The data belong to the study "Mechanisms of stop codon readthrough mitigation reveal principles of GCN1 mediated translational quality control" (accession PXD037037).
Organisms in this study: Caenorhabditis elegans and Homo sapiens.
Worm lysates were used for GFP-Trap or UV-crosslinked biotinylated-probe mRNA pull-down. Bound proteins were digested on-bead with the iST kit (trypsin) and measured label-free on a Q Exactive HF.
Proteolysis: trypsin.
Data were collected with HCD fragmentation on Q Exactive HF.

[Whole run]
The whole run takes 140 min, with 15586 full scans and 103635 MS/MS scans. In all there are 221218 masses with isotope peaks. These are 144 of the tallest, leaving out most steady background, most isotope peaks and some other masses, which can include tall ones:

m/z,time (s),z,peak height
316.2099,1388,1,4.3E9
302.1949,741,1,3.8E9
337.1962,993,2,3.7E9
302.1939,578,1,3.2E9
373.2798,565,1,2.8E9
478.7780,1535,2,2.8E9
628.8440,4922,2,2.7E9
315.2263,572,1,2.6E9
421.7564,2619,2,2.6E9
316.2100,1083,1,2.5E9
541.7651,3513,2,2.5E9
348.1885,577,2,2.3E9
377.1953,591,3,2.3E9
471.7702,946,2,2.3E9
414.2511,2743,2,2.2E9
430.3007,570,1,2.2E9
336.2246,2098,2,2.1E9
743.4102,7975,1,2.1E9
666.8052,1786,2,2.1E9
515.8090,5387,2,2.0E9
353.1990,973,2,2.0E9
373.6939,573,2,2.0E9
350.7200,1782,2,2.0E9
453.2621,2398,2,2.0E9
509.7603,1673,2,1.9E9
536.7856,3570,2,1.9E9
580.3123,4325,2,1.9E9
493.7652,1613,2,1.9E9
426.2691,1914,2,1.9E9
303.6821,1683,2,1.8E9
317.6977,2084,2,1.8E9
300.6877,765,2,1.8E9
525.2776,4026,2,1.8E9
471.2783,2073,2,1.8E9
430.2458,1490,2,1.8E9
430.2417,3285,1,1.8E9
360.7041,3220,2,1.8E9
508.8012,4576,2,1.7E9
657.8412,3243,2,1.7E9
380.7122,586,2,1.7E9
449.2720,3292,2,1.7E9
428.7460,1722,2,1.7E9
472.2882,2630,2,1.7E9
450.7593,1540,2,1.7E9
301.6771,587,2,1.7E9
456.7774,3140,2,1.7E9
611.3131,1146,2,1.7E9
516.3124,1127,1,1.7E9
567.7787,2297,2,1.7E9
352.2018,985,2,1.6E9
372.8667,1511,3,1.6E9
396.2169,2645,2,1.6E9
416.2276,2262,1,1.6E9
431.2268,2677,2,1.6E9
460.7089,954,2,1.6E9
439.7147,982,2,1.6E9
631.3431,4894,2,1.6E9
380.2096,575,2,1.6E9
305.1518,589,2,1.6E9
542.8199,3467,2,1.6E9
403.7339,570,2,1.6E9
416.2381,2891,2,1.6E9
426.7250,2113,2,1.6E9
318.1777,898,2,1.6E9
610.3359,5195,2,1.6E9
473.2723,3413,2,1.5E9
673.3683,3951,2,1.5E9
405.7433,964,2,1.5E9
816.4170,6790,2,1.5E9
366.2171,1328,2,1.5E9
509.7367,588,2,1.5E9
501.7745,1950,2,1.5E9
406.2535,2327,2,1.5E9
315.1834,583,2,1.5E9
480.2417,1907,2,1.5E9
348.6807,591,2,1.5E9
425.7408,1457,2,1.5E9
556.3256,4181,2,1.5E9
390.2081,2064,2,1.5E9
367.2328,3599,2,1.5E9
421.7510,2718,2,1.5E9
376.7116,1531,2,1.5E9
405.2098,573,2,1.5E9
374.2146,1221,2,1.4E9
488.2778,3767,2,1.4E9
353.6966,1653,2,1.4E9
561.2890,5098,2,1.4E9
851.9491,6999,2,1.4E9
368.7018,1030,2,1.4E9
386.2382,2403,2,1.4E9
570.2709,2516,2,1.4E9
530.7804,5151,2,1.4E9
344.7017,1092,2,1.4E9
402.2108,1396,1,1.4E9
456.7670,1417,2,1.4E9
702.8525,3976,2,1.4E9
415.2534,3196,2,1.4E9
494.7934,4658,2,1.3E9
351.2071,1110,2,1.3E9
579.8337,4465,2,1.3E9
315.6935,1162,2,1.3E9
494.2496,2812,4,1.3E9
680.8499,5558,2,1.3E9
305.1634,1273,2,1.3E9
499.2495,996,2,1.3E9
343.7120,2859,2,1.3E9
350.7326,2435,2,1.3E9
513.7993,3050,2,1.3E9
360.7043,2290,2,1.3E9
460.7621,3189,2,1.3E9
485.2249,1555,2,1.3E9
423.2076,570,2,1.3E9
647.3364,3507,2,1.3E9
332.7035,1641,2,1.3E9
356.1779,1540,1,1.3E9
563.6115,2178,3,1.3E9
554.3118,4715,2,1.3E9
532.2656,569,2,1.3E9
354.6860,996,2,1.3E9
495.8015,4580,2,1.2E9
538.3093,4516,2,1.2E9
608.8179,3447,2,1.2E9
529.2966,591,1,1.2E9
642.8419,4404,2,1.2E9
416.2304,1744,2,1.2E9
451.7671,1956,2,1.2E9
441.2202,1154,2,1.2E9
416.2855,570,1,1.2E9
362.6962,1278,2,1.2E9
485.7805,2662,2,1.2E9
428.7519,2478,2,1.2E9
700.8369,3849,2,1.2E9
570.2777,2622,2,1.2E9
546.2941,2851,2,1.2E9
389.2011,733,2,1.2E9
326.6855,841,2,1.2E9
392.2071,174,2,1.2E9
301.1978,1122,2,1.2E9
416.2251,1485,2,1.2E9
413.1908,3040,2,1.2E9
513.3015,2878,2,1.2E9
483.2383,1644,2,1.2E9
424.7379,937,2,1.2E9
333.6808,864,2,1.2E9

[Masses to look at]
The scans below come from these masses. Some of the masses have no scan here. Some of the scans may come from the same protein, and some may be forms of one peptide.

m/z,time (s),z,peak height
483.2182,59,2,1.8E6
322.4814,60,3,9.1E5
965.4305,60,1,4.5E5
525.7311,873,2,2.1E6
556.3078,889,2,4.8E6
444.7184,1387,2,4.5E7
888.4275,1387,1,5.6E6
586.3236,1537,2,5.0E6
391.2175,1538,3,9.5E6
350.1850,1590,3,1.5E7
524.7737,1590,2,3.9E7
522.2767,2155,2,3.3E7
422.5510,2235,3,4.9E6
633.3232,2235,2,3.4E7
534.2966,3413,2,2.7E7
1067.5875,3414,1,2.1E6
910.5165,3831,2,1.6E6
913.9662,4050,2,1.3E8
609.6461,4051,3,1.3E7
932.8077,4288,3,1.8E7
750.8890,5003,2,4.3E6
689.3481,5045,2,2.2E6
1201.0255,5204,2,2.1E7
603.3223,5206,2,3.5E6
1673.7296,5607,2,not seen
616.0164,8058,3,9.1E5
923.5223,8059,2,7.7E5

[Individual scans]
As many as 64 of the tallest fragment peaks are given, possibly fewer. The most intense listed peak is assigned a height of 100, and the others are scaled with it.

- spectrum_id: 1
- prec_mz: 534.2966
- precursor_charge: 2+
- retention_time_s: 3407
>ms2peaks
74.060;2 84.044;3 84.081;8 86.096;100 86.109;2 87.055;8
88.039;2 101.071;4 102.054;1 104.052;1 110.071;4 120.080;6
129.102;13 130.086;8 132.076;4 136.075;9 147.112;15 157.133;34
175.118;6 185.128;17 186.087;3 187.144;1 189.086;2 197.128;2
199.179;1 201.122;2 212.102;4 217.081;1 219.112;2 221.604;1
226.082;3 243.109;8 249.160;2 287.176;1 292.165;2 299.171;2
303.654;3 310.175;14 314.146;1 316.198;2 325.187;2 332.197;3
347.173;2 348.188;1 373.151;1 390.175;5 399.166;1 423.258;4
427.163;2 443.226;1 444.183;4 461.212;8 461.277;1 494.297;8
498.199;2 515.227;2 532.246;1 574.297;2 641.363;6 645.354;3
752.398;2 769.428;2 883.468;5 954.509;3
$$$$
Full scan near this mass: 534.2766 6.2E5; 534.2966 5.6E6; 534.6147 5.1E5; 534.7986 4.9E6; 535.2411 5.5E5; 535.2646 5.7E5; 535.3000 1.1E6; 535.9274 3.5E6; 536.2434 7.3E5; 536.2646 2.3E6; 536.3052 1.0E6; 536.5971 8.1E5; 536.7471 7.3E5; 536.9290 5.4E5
Proposed sequence: LANQFAIYK (prob. 0.99)
Fragment annotation:
86.096,immonium L/I
157.133,a2
185.128,b2
147.112,y1
310.175,y2
129.102,y1-H2O
136.075,immonium Y
461.212,internal-ANQF
84.081,immonium K-NH3
494.297,y4
87.055,immonium N
130.086,y1-NH3
243.109,internal-NQ
120.080,immonium F
641.363,y5
883.468,y7
390.175,internal-NQF
423.258,y3
101.071,immonium Q
954.509,y8
332.197,internal-FAI
84.044,immonium Q-NH3
186.087,internal-AN
292.165,y2-H2O
219.112,internal-FA
299.171,b3
347.173,internal-QFA
752.398,y6-NH3
574.297,b5
769.428,y6
314.146,internal-ANQ

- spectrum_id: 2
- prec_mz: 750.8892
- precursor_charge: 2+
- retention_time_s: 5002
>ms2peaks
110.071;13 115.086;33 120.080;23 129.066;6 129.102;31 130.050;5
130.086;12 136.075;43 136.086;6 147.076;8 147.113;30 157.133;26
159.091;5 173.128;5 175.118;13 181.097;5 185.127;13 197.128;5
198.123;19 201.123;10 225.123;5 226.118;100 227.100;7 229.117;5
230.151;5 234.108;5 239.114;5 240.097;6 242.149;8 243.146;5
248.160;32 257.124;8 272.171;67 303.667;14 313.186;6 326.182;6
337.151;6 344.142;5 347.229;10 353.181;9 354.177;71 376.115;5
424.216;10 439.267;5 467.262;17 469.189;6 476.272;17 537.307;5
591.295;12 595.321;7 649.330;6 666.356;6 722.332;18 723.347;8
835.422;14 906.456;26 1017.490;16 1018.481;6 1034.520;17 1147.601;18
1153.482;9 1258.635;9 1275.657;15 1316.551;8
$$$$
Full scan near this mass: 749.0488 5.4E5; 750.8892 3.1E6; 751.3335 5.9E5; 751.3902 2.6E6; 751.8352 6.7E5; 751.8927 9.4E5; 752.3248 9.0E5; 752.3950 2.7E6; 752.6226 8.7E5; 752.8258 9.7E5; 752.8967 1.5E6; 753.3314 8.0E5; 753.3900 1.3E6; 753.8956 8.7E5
Proposed sequence: PQQIQALMDEVTK (prob. 0.99)
Fragment annotation:
226.118,b2
354.177,b3
248.160,y2
129.102,y1-H2O
147.113,y1
906.456,y8
157.133,internal-AL-CO
198.123,a2
1147.601,y10
722.332,y6
1034.520,y9
467.262,b4
476.272,y4
1017.490,y9-NH3
1275.657,y11
835.422,y7
185.127,internal-AL
130.086,y1-NH3
591.295,y5
347.229,y3
201.123,internal-VT
1258.635,y11-NH3
257.124,internal-QQ
242.149,internal-QI
595.321,b5
313.186,internal-IQA
337.151,b3-NH3
666.356,b6
649.330,b6-NH3
326.182,a3
229.117,internal-EV
230.151,y2-H2O
439.267,a4
173.128,internal-VT-CO
344.142,internal-DEV
376.115,internal-MDE

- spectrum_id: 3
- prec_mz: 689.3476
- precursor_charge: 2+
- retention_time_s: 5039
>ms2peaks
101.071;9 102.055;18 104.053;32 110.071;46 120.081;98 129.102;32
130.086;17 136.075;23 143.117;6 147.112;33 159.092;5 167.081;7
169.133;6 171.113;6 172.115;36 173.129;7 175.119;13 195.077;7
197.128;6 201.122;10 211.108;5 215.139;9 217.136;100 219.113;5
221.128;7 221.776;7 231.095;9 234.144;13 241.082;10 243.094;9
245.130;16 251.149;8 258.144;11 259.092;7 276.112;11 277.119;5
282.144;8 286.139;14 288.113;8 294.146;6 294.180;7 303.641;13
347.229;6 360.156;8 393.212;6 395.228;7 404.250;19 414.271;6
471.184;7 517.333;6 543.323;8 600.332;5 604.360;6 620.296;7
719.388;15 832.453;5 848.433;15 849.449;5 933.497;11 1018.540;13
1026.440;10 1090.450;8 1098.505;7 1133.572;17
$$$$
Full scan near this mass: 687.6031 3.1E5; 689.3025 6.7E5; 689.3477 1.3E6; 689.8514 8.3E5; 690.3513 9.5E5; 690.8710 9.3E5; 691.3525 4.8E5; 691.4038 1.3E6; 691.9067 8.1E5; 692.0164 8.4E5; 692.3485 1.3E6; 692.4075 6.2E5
Proposed sequence: MLN[Deamidated]GLEDSIGLSK (prob. 0.99)
Fragment annotation:
217.136,a2
147.112,y1
104.053,immonium M
129.102,y1-H2O
404.250,y4
102.055,immonium E
1133.572,y11
130.086,y1-NH3
245.130,b2
848.433,y8
719.388,y7
286.139,internal-LN[Deamidated]G
1018.540,y10
234.144,y2
258.144,internal-SIG
360.156,b3
347.229,y3
604.360,y6
517.333,y5

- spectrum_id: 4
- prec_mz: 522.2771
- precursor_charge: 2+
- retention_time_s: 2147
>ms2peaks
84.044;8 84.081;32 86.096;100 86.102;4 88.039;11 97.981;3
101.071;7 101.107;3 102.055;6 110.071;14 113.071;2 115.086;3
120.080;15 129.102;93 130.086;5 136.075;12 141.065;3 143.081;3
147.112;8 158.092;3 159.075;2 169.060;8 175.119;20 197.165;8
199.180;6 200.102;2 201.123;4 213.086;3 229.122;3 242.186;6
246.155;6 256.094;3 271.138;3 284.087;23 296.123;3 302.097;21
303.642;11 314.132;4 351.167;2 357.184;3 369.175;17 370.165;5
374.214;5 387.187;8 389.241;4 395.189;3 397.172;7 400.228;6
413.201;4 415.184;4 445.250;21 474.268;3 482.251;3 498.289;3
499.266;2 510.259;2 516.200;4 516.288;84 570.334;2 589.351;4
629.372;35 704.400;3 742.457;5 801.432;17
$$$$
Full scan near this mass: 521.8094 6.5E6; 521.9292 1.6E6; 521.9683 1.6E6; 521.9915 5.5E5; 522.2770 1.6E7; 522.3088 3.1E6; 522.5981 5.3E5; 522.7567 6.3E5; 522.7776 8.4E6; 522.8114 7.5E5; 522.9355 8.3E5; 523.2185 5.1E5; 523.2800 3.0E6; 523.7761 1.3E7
Proposed sequence: EGDLIAAQAR (prob. 0.99)
Fragment annotation:
86.096,immonium L/I
516.288,y5
629.372,y6
284.087,b3-H2O
445.250,y4
302.097,b3
175.119,y1
88.039,immonium D
84.044,immonium E-H2O
169.060,b2-H2O
387.187,a4
101.071,immonium Q
397.172,b4-H2O
102.055,a1
246.155,y2
374.214,y3
742.457,y7
415.184,b4
271.138,internal-AAQ
115.086,internal-AA-CO
158.092,y1-NH3
357.184,y3-NH3
143.081,internal-AA
499.266,y5-NH3
159.075,a2
200.102,internal-AQ
510.259,b5-H2O

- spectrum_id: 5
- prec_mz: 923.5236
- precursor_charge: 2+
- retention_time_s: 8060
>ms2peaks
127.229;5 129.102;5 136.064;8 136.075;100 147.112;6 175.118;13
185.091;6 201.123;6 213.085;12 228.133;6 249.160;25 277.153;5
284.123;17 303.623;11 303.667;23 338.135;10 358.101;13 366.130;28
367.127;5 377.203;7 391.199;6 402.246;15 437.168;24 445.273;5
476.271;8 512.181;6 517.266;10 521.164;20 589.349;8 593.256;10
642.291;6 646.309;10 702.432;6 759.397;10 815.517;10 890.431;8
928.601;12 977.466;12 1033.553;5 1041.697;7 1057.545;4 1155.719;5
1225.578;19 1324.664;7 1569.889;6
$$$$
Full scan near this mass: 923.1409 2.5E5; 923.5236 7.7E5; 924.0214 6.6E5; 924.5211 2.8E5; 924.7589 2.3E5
Proposed sequence: YIPDAMNLILLLVTEK (prob. 0.99)
Fragment annotation:
136.075,immonium Y
249.160,a2
284.123,internal-PDA
928.601,y8
815.517,y7
476.271,y4
589.349,y5
1041.697,y9
377.203,y3
642.291,internal-PDAMNL
702.432,y6
1569.889,y14
147.112,y1
1155.719,y10
129.102,y1-H2O
277.153,b2

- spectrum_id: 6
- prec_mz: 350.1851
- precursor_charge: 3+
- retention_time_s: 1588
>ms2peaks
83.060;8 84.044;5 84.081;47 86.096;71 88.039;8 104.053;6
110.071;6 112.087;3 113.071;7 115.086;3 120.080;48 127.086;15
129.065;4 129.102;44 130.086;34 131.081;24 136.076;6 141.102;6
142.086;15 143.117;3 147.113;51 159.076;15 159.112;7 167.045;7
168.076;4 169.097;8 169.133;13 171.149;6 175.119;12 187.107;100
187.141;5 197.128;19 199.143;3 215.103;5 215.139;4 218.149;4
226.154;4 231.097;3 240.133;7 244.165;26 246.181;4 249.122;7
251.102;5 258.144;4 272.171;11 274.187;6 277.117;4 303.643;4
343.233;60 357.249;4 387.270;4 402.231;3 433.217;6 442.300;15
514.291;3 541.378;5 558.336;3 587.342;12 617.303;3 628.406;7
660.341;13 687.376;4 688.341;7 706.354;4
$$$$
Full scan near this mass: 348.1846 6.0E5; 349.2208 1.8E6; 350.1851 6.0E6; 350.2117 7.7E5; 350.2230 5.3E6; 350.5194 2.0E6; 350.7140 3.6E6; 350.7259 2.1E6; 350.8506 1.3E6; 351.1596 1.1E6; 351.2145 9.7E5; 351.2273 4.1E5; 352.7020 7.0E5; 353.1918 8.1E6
Proposed sequence: DVFERPSAK (prob. 0.99)
Fragment annotation:
187.107,a2
147.113,y1
120.080,immonium F
84.081,immonium K-NH3
129.102,y1-H2O
130.086,y1-NH3
88.039,a1
433.217,internal-FER
215.103,b2
84.044,immonium E-H2O
687.376,y6
218.149,y2
402.231,y4
558.336,y5
112.087,immonium R-NH3

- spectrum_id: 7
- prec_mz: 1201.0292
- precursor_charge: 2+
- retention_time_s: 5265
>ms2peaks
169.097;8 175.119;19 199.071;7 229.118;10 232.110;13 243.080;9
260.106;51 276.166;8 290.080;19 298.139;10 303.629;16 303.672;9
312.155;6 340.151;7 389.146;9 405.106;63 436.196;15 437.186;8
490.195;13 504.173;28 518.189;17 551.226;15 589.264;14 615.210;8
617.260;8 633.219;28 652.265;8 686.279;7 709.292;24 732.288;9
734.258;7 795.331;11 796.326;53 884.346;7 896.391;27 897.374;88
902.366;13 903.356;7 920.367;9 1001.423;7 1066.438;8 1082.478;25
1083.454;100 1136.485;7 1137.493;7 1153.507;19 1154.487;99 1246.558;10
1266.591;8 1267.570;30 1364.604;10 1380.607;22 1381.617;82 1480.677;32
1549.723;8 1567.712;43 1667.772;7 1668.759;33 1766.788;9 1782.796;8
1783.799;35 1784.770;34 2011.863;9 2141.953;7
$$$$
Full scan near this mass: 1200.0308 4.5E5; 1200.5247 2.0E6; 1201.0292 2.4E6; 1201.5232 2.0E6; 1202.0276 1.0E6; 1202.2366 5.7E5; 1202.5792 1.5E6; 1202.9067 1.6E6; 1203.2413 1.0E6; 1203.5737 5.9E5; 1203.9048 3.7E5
Proposed sequence: unassigned

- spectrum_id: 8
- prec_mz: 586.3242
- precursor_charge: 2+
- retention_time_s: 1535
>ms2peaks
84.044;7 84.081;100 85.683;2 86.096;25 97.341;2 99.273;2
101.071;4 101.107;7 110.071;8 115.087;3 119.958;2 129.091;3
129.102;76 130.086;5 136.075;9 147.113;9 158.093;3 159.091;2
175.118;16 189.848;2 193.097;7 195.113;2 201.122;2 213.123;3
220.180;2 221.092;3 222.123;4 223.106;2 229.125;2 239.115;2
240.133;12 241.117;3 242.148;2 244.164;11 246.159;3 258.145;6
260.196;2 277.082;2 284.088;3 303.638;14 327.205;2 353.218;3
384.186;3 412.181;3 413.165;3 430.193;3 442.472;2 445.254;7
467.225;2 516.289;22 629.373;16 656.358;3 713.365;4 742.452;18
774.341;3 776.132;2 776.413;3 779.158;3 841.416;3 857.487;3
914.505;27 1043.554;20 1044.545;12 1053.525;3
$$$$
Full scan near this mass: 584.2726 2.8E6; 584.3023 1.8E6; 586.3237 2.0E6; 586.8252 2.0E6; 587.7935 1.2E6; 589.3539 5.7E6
Compared with scan 4, the neutral mass is about 128.09 Da heavier. Recurring here: scan 4's y1, y2, y4, y5, y6 and y7. Shifted by that mass: scan 4's b3 to 430.193 (b4 here).
Proposed sequence: KEGDLIAAQAR (prob. 0.99)
Fragment annotation:
84.081,immonium K-NH3
914.505,y9
86.096,immonium L/I
516.289,y5
1043.554,y10
742.452,y7
629.373,y6
175.118,y1
240.133,b2-H2O
445.254,y4
101.107,a1
84.044,immonium E-H2O
258.145,b2
101.071,immonium Q
430.193,b4
241.117,b2-NH3
158.093,y1-NH3
857.487,y8
412.181,b4-H2O
246.159,y2
656.358,b6
413.165,b4-NH3
229.125,y2-NH3

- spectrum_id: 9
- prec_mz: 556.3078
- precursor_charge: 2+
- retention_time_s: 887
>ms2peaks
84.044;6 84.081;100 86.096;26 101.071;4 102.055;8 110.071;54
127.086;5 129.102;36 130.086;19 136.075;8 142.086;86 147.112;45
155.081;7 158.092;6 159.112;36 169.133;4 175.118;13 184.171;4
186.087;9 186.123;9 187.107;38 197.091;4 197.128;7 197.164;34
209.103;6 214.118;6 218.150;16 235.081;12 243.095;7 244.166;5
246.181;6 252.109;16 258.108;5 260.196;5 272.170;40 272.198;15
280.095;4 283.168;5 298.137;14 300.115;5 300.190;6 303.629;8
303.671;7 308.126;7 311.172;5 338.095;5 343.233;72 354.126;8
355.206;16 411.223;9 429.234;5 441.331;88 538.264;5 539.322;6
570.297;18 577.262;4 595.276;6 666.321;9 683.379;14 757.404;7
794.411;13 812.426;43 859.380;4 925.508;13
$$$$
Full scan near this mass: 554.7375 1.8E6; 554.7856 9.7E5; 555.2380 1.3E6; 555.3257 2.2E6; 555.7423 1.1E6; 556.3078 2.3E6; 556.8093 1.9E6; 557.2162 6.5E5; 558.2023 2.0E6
Proposed sequence: K[Carboxymethyl]IEISQHAK (prob. 0.75) or other (prob. 0.25)
Fragment annotation:
84.081,immonium K-NH3
110.071,immonium H
147.112,y1
812.426,y7
159.112,a1
129.102,y1-H2O
86.096,immonium L/I
130.086,y1-NH3
570.297,y5
355.206,y3
218.150,y2
272.198,a2
683.379,y6
925.508,y8
794.411,y7-H2O
411.223,b3-H2O
102.055,immonium E
757.404,b6
84.044,immonium E-H2O
300.190,b2
429.234,b3
283.168,b2-NH3
101.071,immonium Q

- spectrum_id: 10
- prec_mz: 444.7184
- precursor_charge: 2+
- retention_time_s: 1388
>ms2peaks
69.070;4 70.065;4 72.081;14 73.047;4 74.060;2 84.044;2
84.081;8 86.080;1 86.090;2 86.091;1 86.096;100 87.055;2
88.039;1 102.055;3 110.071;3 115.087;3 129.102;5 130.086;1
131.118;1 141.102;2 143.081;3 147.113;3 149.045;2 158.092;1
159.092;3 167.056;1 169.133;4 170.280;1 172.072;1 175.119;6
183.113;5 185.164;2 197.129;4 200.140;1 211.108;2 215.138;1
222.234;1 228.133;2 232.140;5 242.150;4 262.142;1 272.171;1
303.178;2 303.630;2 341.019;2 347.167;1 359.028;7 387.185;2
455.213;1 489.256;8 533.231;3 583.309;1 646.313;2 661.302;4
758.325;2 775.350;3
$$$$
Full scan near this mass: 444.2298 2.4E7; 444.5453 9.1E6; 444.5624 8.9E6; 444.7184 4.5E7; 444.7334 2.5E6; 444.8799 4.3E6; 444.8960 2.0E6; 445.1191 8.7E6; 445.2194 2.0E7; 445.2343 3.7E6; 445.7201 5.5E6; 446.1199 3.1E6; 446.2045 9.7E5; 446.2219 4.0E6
Proposed sequence: INGDWQR (prob. 0.98)
Fragment annotation:
86.096,immonium L/I
489.256,y3
175.119,y1
661.302,y5
775.350,y6
159.092,immonium W
84.044,immonium Q-NH3
211.108,b2-NH3
228.133,b2
758.325,y6-NH3
303.178,y2
87.055,immonium N
158.092,y1-NH3
172.072,internal-NG
88.039,immonium D
200.140,a2

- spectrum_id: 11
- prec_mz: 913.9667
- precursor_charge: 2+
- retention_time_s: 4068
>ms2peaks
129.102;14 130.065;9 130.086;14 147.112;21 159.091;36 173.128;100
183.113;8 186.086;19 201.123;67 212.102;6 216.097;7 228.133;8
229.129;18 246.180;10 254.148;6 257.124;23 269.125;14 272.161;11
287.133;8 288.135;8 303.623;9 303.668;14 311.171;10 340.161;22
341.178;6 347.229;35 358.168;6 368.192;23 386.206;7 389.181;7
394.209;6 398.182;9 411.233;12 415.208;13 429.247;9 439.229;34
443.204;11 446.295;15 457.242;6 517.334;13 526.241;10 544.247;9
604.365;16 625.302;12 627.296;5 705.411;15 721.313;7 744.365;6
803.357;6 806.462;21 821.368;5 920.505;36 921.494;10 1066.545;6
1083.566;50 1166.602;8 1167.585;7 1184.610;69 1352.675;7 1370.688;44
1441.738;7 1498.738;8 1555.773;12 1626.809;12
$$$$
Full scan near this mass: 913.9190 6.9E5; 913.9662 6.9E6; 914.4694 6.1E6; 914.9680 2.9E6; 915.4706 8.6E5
Proposed sequence: TVAGGAWTYNTTSAVTVK (prob. 0.99)
Fragment annotation:
173.128,a2
1184.610,y11
201.123,b2
1083.566,y10
1370.688,y12
920.505,y9
159.091,immonium W
347.229,y3
439.229,b6-H2O
257.124,internal-AGGA
368.192,b5-H2O
147.112,y1
806.462,y8
186.086,internal-AGG
604.365,y6
446.295,y4
705.411,y7
129.102,y1-H2O
130.086,y1-NH3
517.334,y5
625.302,b7-H2O
1626.809,y16
1555.773,y15
272.161,b3
246.180,y2
311.171,b4-H2O
429.247,a6
183.113,b2-H2O
228.133,internal-VAG
288.135,internal-WT
1498.738,y14
1166.602,y11-H2O
1441.738,y13
1352.675,y12-H2O
386.206,b5
216.097,internal-NT
1167.585,y11-NH3
744.365,b8
457.242,b6
1066.545,y10-NH3
254.148,b3-H2O

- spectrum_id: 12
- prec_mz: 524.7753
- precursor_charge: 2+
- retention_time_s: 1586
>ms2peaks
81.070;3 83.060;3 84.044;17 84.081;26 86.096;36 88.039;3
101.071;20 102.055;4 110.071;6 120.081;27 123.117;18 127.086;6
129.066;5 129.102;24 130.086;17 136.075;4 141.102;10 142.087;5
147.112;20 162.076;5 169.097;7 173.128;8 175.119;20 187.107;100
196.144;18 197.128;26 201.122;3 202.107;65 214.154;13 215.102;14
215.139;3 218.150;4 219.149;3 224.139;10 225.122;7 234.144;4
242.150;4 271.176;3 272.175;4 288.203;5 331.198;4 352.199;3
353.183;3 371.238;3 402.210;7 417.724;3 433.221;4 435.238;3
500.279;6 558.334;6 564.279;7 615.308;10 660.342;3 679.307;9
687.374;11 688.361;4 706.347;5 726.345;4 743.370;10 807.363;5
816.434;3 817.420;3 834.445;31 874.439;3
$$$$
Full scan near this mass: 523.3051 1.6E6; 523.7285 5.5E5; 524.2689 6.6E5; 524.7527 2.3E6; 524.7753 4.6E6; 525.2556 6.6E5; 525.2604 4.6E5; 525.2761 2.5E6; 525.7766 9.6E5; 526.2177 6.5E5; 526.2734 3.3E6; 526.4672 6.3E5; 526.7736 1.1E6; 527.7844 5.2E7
Same neutral mass as scan 6, in a different charge state and at about the same time. Shared peaks include that scan's b2, y1, y2, y5 and y6.
Proposed sequence: DVFERPSAK (prob. 0.98)
Fragment annotation:
187.107,a2
834.445,y7
120.081,immonium F
84.081,immonium K-NH3
129.102,y1-H2O
147.112,y1
130.086,y1-NH3
84.044,immonium E-H2O
215.102,b2
687.374,y6
558.334,y5
433.221,internal-FER
218.150,y2
102.055,immonium E
201.122,y2-NH3
88.039,a1
417.724,y7++
817.420,y7-NH3
816.434,y7-H2O

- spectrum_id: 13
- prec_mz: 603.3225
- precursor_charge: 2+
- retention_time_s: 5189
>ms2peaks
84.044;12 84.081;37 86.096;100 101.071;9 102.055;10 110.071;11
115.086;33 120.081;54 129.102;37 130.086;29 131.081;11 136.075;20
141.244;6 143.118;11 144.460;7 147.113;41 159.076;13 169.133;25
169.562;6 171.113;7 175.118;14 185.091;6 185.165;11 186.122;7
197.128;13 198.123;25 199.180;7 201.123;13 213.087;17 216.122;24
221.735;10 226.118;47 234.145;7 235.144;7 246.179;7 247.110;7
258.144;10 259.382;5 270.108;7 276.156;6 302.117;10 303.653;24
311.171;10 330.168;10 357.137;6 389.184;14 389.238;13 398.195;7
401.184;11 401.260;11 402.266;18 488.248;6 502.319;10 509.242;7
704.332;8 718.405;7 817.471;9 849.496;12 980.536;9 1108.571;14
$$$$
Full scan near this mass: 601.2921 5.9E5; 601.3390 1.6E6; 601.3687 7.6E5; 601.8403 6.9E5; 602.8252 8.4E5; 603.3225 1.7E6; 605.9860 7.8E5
Proposed sequence: PQYVSEILEK (prob. 0.99)
Fragment annotation:
86.096,immonium L/I
226.118,b2
147.113,y1
84.081,immonium K-NH3
129.102,y1-H2O
130.086,y1-NH3
198.123,a2
136.075,immonium Y
389.184,b3
1108.571,y9
389.238,y3
84.044,immonium E-H2O
502.319,y4
258.144,y2-H2O
330.168,internal-SEI
102.055,immonium E
817.471,y7
101.071,immonium Q
980.536,y8
704.332,b6
718.405,y6
276.156,y2
488.248,b4

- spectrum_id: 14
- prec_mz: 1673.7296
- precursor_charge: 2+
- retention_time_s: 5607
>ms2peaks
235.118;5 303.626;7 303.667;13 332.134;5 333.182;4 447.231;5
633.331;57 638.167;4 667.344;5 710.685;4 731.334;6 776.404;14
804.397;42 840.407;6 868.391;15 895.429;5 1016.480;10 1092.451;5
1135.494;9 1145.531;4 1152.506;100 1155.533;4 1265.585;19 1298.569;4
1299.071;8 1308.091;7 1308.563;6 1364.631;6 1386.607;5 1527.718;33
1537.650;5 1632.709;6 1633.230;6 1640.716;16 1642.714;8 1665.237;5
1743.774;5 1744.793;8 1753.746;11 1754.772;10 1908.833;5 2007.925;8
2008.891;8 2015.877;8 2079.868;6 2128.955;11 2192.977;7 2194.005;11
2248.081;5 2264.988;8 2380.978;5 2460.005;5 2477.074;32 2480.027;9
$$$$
Proposed sequence: GM[Oxidation]QELGVHPDQETYTDYVIPC[Carbamidomethyl]FDSVNSAR with an M+2 precursor (prob. 0.90)
Fragment annotation:
1152.506,y10
633.331,y6
804.397,b8-CH4SO
1527.718,y13
2477.074,y21
1265.585,y11
868.391,b8
1753.746,b16-CH4SO
1016.480,b10-CH4SO
1135.494,y10-NH3
2015.877,b18-CH4SO
1642.714,y14
2264.988,y19
1299.071,b22++
2007.925,y17
2192.977,b19
1364.631,y12
731.334,b7
2079.868,b18
1743.774,y15
235.118,internal-HP
447.231,y4
2460.005,y21-NH3
895.429,y8
1298.569,y22-H2O++
1145.531,b20++
333.182,y3

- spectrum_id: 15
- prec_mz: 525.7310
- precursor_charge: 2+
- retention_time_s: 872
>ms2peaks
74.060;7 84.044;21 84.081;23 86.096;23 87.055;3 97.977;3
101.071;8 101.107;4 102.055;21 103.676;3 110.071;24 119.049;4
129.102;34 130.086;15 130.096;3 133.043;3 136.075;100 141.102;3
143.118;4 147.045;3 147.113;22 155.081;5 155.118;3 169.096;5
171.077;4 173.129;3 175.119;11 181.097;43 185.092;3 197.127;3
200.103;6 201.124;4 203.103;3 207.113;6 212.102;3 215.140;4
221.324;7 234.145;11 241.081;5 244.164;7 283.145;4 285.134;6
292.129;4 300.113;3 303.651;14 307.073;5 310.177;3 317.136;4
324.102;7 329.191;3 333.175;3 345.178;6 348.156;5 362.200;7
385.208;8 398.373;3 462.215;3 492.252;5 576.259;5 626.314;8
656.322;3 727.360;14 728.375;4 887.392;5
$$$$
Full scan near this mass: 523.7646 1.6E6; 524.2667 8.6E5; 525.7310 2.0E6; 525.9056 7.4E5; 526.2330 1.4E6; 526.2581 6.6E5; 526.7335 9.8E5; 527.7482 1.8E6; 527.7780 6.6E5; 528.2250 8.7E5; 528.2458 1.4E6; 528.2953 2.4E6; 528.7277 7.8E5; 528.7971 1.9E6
Proposed sequence: YC[Carbamidomethyl]TTYQSK (prob. 0.99)
Fragment annotation:
136.075,immonium Y
129.102,y1-H2O
84.081,immonium K-NH3
147.113,y1
84.044,immonium Q-NH3
130.086,y1-NH3
727.360,y6
234.145,y2
626.314,y5
101.071,immonium Q
74.060,immonium T
362.200,y3
324.102,b2
345.178,y3-NH3
887.392,y7
101.107,immonium K
133.043,immonium C(cam)

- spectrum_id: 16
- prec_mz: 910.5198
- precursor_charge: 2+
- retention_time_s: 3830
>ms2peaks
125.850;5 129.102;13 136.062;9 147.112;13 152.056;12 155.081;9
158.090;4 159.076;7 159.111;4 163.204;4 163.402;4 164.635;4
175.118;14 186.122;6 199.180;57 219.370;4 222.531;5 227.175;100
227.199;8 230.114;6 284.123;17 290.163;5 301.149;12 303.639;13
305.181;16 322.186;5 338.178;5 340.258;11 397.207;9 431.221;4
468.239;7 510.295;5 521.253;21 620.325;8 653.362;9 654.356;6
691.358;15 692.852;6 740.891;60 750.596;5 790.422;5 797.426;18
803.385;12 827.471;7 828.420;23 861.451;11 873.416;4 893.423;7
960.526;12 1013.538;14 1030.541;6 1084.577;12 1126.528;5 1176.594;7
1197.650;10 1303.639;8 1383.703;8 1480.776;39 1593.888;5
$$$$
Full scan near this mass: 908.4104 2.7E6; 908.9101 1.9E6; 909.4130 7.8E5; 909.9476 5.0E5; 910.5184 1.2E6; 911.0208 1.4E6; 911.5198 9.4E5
Proposed sequence: LLLPGELAK[Carbamidomethyl]HAVSEGTK (prob. 0.90)
Fragment annotation:
227.175,b2
740.891,y14++
199.180,a2
1480.776,y14
828.420,y8
521.253,y5
797.426,y15++
284.123,internal-PGE
305.181,y3
691.358,y7
1013.538,y9
147.112,y1
129.102,y1-H2O
1084.577,y10
340.258,b3
1197.650,y11
397.207,internal-LPGE
653.362,internal-PGELAK[Carbamidomethyl]
155.081,internal-PG
620.325,y6
1383.703,y13
159.076,internal-GT

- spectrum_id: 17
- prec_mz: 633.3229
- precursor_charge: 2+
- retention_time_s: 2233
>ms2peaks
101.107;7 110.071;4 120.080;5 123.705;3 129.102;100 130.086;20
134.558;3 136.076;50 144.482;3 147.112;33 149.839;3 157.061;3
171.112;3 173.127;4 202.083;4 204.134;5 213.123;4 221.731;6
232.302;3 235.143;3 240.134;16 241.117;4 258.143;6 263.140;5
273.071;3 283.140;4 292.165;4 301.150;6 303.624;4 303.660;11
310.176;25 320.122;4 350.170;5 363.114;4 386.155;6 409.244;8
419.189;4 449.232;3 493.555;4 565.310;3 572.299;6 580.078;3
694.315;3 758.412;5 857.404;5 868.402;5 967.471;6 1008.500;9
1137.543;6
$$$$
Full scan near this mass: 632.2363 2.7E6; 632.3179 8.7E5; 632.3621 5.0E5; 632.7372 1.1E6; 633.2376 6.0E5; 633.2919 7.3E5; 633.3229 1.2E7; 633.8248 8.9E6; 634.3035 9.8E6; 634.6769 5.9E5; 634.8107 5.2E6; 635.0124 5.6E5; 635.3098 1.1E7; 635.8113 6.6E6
Proposed sequence: KESYSVYVYK (prob. 0.99)
Fragment annotation:
129.102,y1-H2O
136.076,immonium Y
147.112,y1
310.176,y2
130.086,y1-NH3
240.134,b2-H2O
1008.500,y8
409.244,y3
101.107,a1
258.143,b2
1137.543,y9
350.170,internal-YSV
263.140,internal-VY
857.404,b7
758.412,y6
241.117,b2-NH3
292.165,y2-H2O
235.143,internal-VY-CO

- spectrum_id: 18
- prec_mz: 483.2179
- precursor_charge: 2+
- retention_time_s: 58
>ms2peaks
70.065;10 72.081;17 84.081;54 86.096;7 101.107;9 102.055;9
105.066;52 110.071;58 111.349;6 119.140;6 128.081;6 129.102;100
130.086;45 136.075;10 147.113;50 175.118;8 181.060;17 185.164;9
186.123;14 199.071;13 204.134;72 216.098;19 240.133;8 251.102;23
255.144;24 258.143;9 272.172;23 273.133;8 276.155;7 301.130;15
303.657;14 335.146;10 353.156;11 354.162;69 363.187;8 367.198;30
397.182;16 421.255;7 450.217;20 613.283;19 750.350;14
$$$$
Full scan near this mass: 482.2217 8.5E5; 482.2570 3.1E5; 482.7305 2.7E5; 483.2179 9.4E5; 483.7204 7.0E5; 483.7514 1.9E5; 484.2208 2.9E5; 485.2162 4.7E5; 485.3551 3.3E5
Proposed sequence: SQHYSSEK (prob. 0.99)
Fragment annotation:
129.102,y1-H2O
110.071,immonium H
84.081,immonium K-NH3
147.113,y1
130.086,y1-NH3
450.217,y4
613.283,y5
216.098,b2
199.071,b2-NH3
353.156,b3
335.146,b3-H2O
136.075,immonium Y
102.055,immonium E
258.143,y2-H2O
101.107,immonium K
363.187,y3
276.155,y2

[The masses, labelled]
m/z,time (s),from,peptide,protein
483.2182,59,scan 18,SQHYSSEK,SLC16A1
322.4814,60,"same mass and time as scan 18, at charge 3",SQHYSSEK,SLC16A1
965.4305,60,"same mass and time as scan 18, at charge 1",SQHYSSEK,SLC16A1
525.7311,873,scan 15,YC[Carbamidomethyl]TTYQSK,ATP2C1
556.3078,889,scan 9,K[Carboxymethyl]IEISQHAK (uncertain),"RPL37A, if the peptide is right"
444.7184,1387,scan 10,INGDWQR,LRPPRC
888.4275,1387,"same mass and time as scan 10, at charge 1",INGDWQR,LRPPRC
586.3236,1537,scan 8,KEGDLIAAQAR,LMNA
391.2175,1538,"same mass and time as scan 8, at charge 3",KEGDLIAAQAR,LMNA
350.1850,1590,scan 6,DVFERPSAK,MFAP1
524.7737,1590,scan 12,DVFERPSAK,MFAP1
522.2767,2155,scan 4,EGDLIAAQAR,LMNA
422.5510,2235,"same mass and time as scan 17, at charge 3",KESYSVYVYK,H2BC15 (or a close relative)
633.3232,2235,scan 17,KESYSVYVYK,H2BC15 (or a close relative)
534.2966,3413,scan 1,LANQFAIYK,LRPPRC
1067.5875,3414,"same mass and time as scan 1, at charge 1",LANQFAIYK,LRPPRC
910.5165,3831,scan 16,LLLPGELAK[Carbamidomethyl]HAVSEGTK,H2BC15 (or a close relative)
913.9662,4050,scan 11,TVAGGAWTYNTTSAVTVK,RPL37A
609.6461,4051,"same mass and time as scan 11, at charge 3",TVAGGAWTYNTTSAVTVK,RPL37A
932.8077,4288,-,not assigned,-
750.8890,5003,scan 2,PQQIQALMDEVTK,MARS1
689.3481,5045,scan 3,MLN[Deamidated]GLEDSIGLSK,LRPPRC
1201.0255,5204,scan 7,not assigned,-
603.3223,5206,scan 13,PQYVSEILEK,LRPPRC
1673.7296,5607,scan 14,GM[Oxidation]QELGVHPDQETYTDYVIPC[Carbamidomethyl]FDSVNSAR with an M+2 precursor,LRPPRC
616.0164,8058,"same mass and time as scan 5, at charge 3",YIPDAMNLILLLVTEK,LRPPRC
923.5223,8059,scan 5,YIPDAMNLILLLVTEK,LRPPRC

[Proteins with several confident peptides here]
- Scans 1, 3, 5, 10, 13 and 14: 6 peptides of Leucine-rich PPR motif-containing protein, mitochondrial (LRPPRC, P42704, Homo sapiens). These scans cover residues 318-327, 334-349, 464-492, 967-973, 1164-1176 and 1244-1252 of its 1394 residues.
- Scans 4 and 8: 2 peptides of Prelamin-A/C (LMNA, P02545, Homo sapiens). These scans cover residues 123-133 of its 664 residues.
- Scans 16 and 17: 2 peptides of Histone H2B type 1-N (H2BC15, Q99877, Homo sapiens). These scans cover residues 35-44 and 101-117 of its 126 residues. Each could also come from a close relative.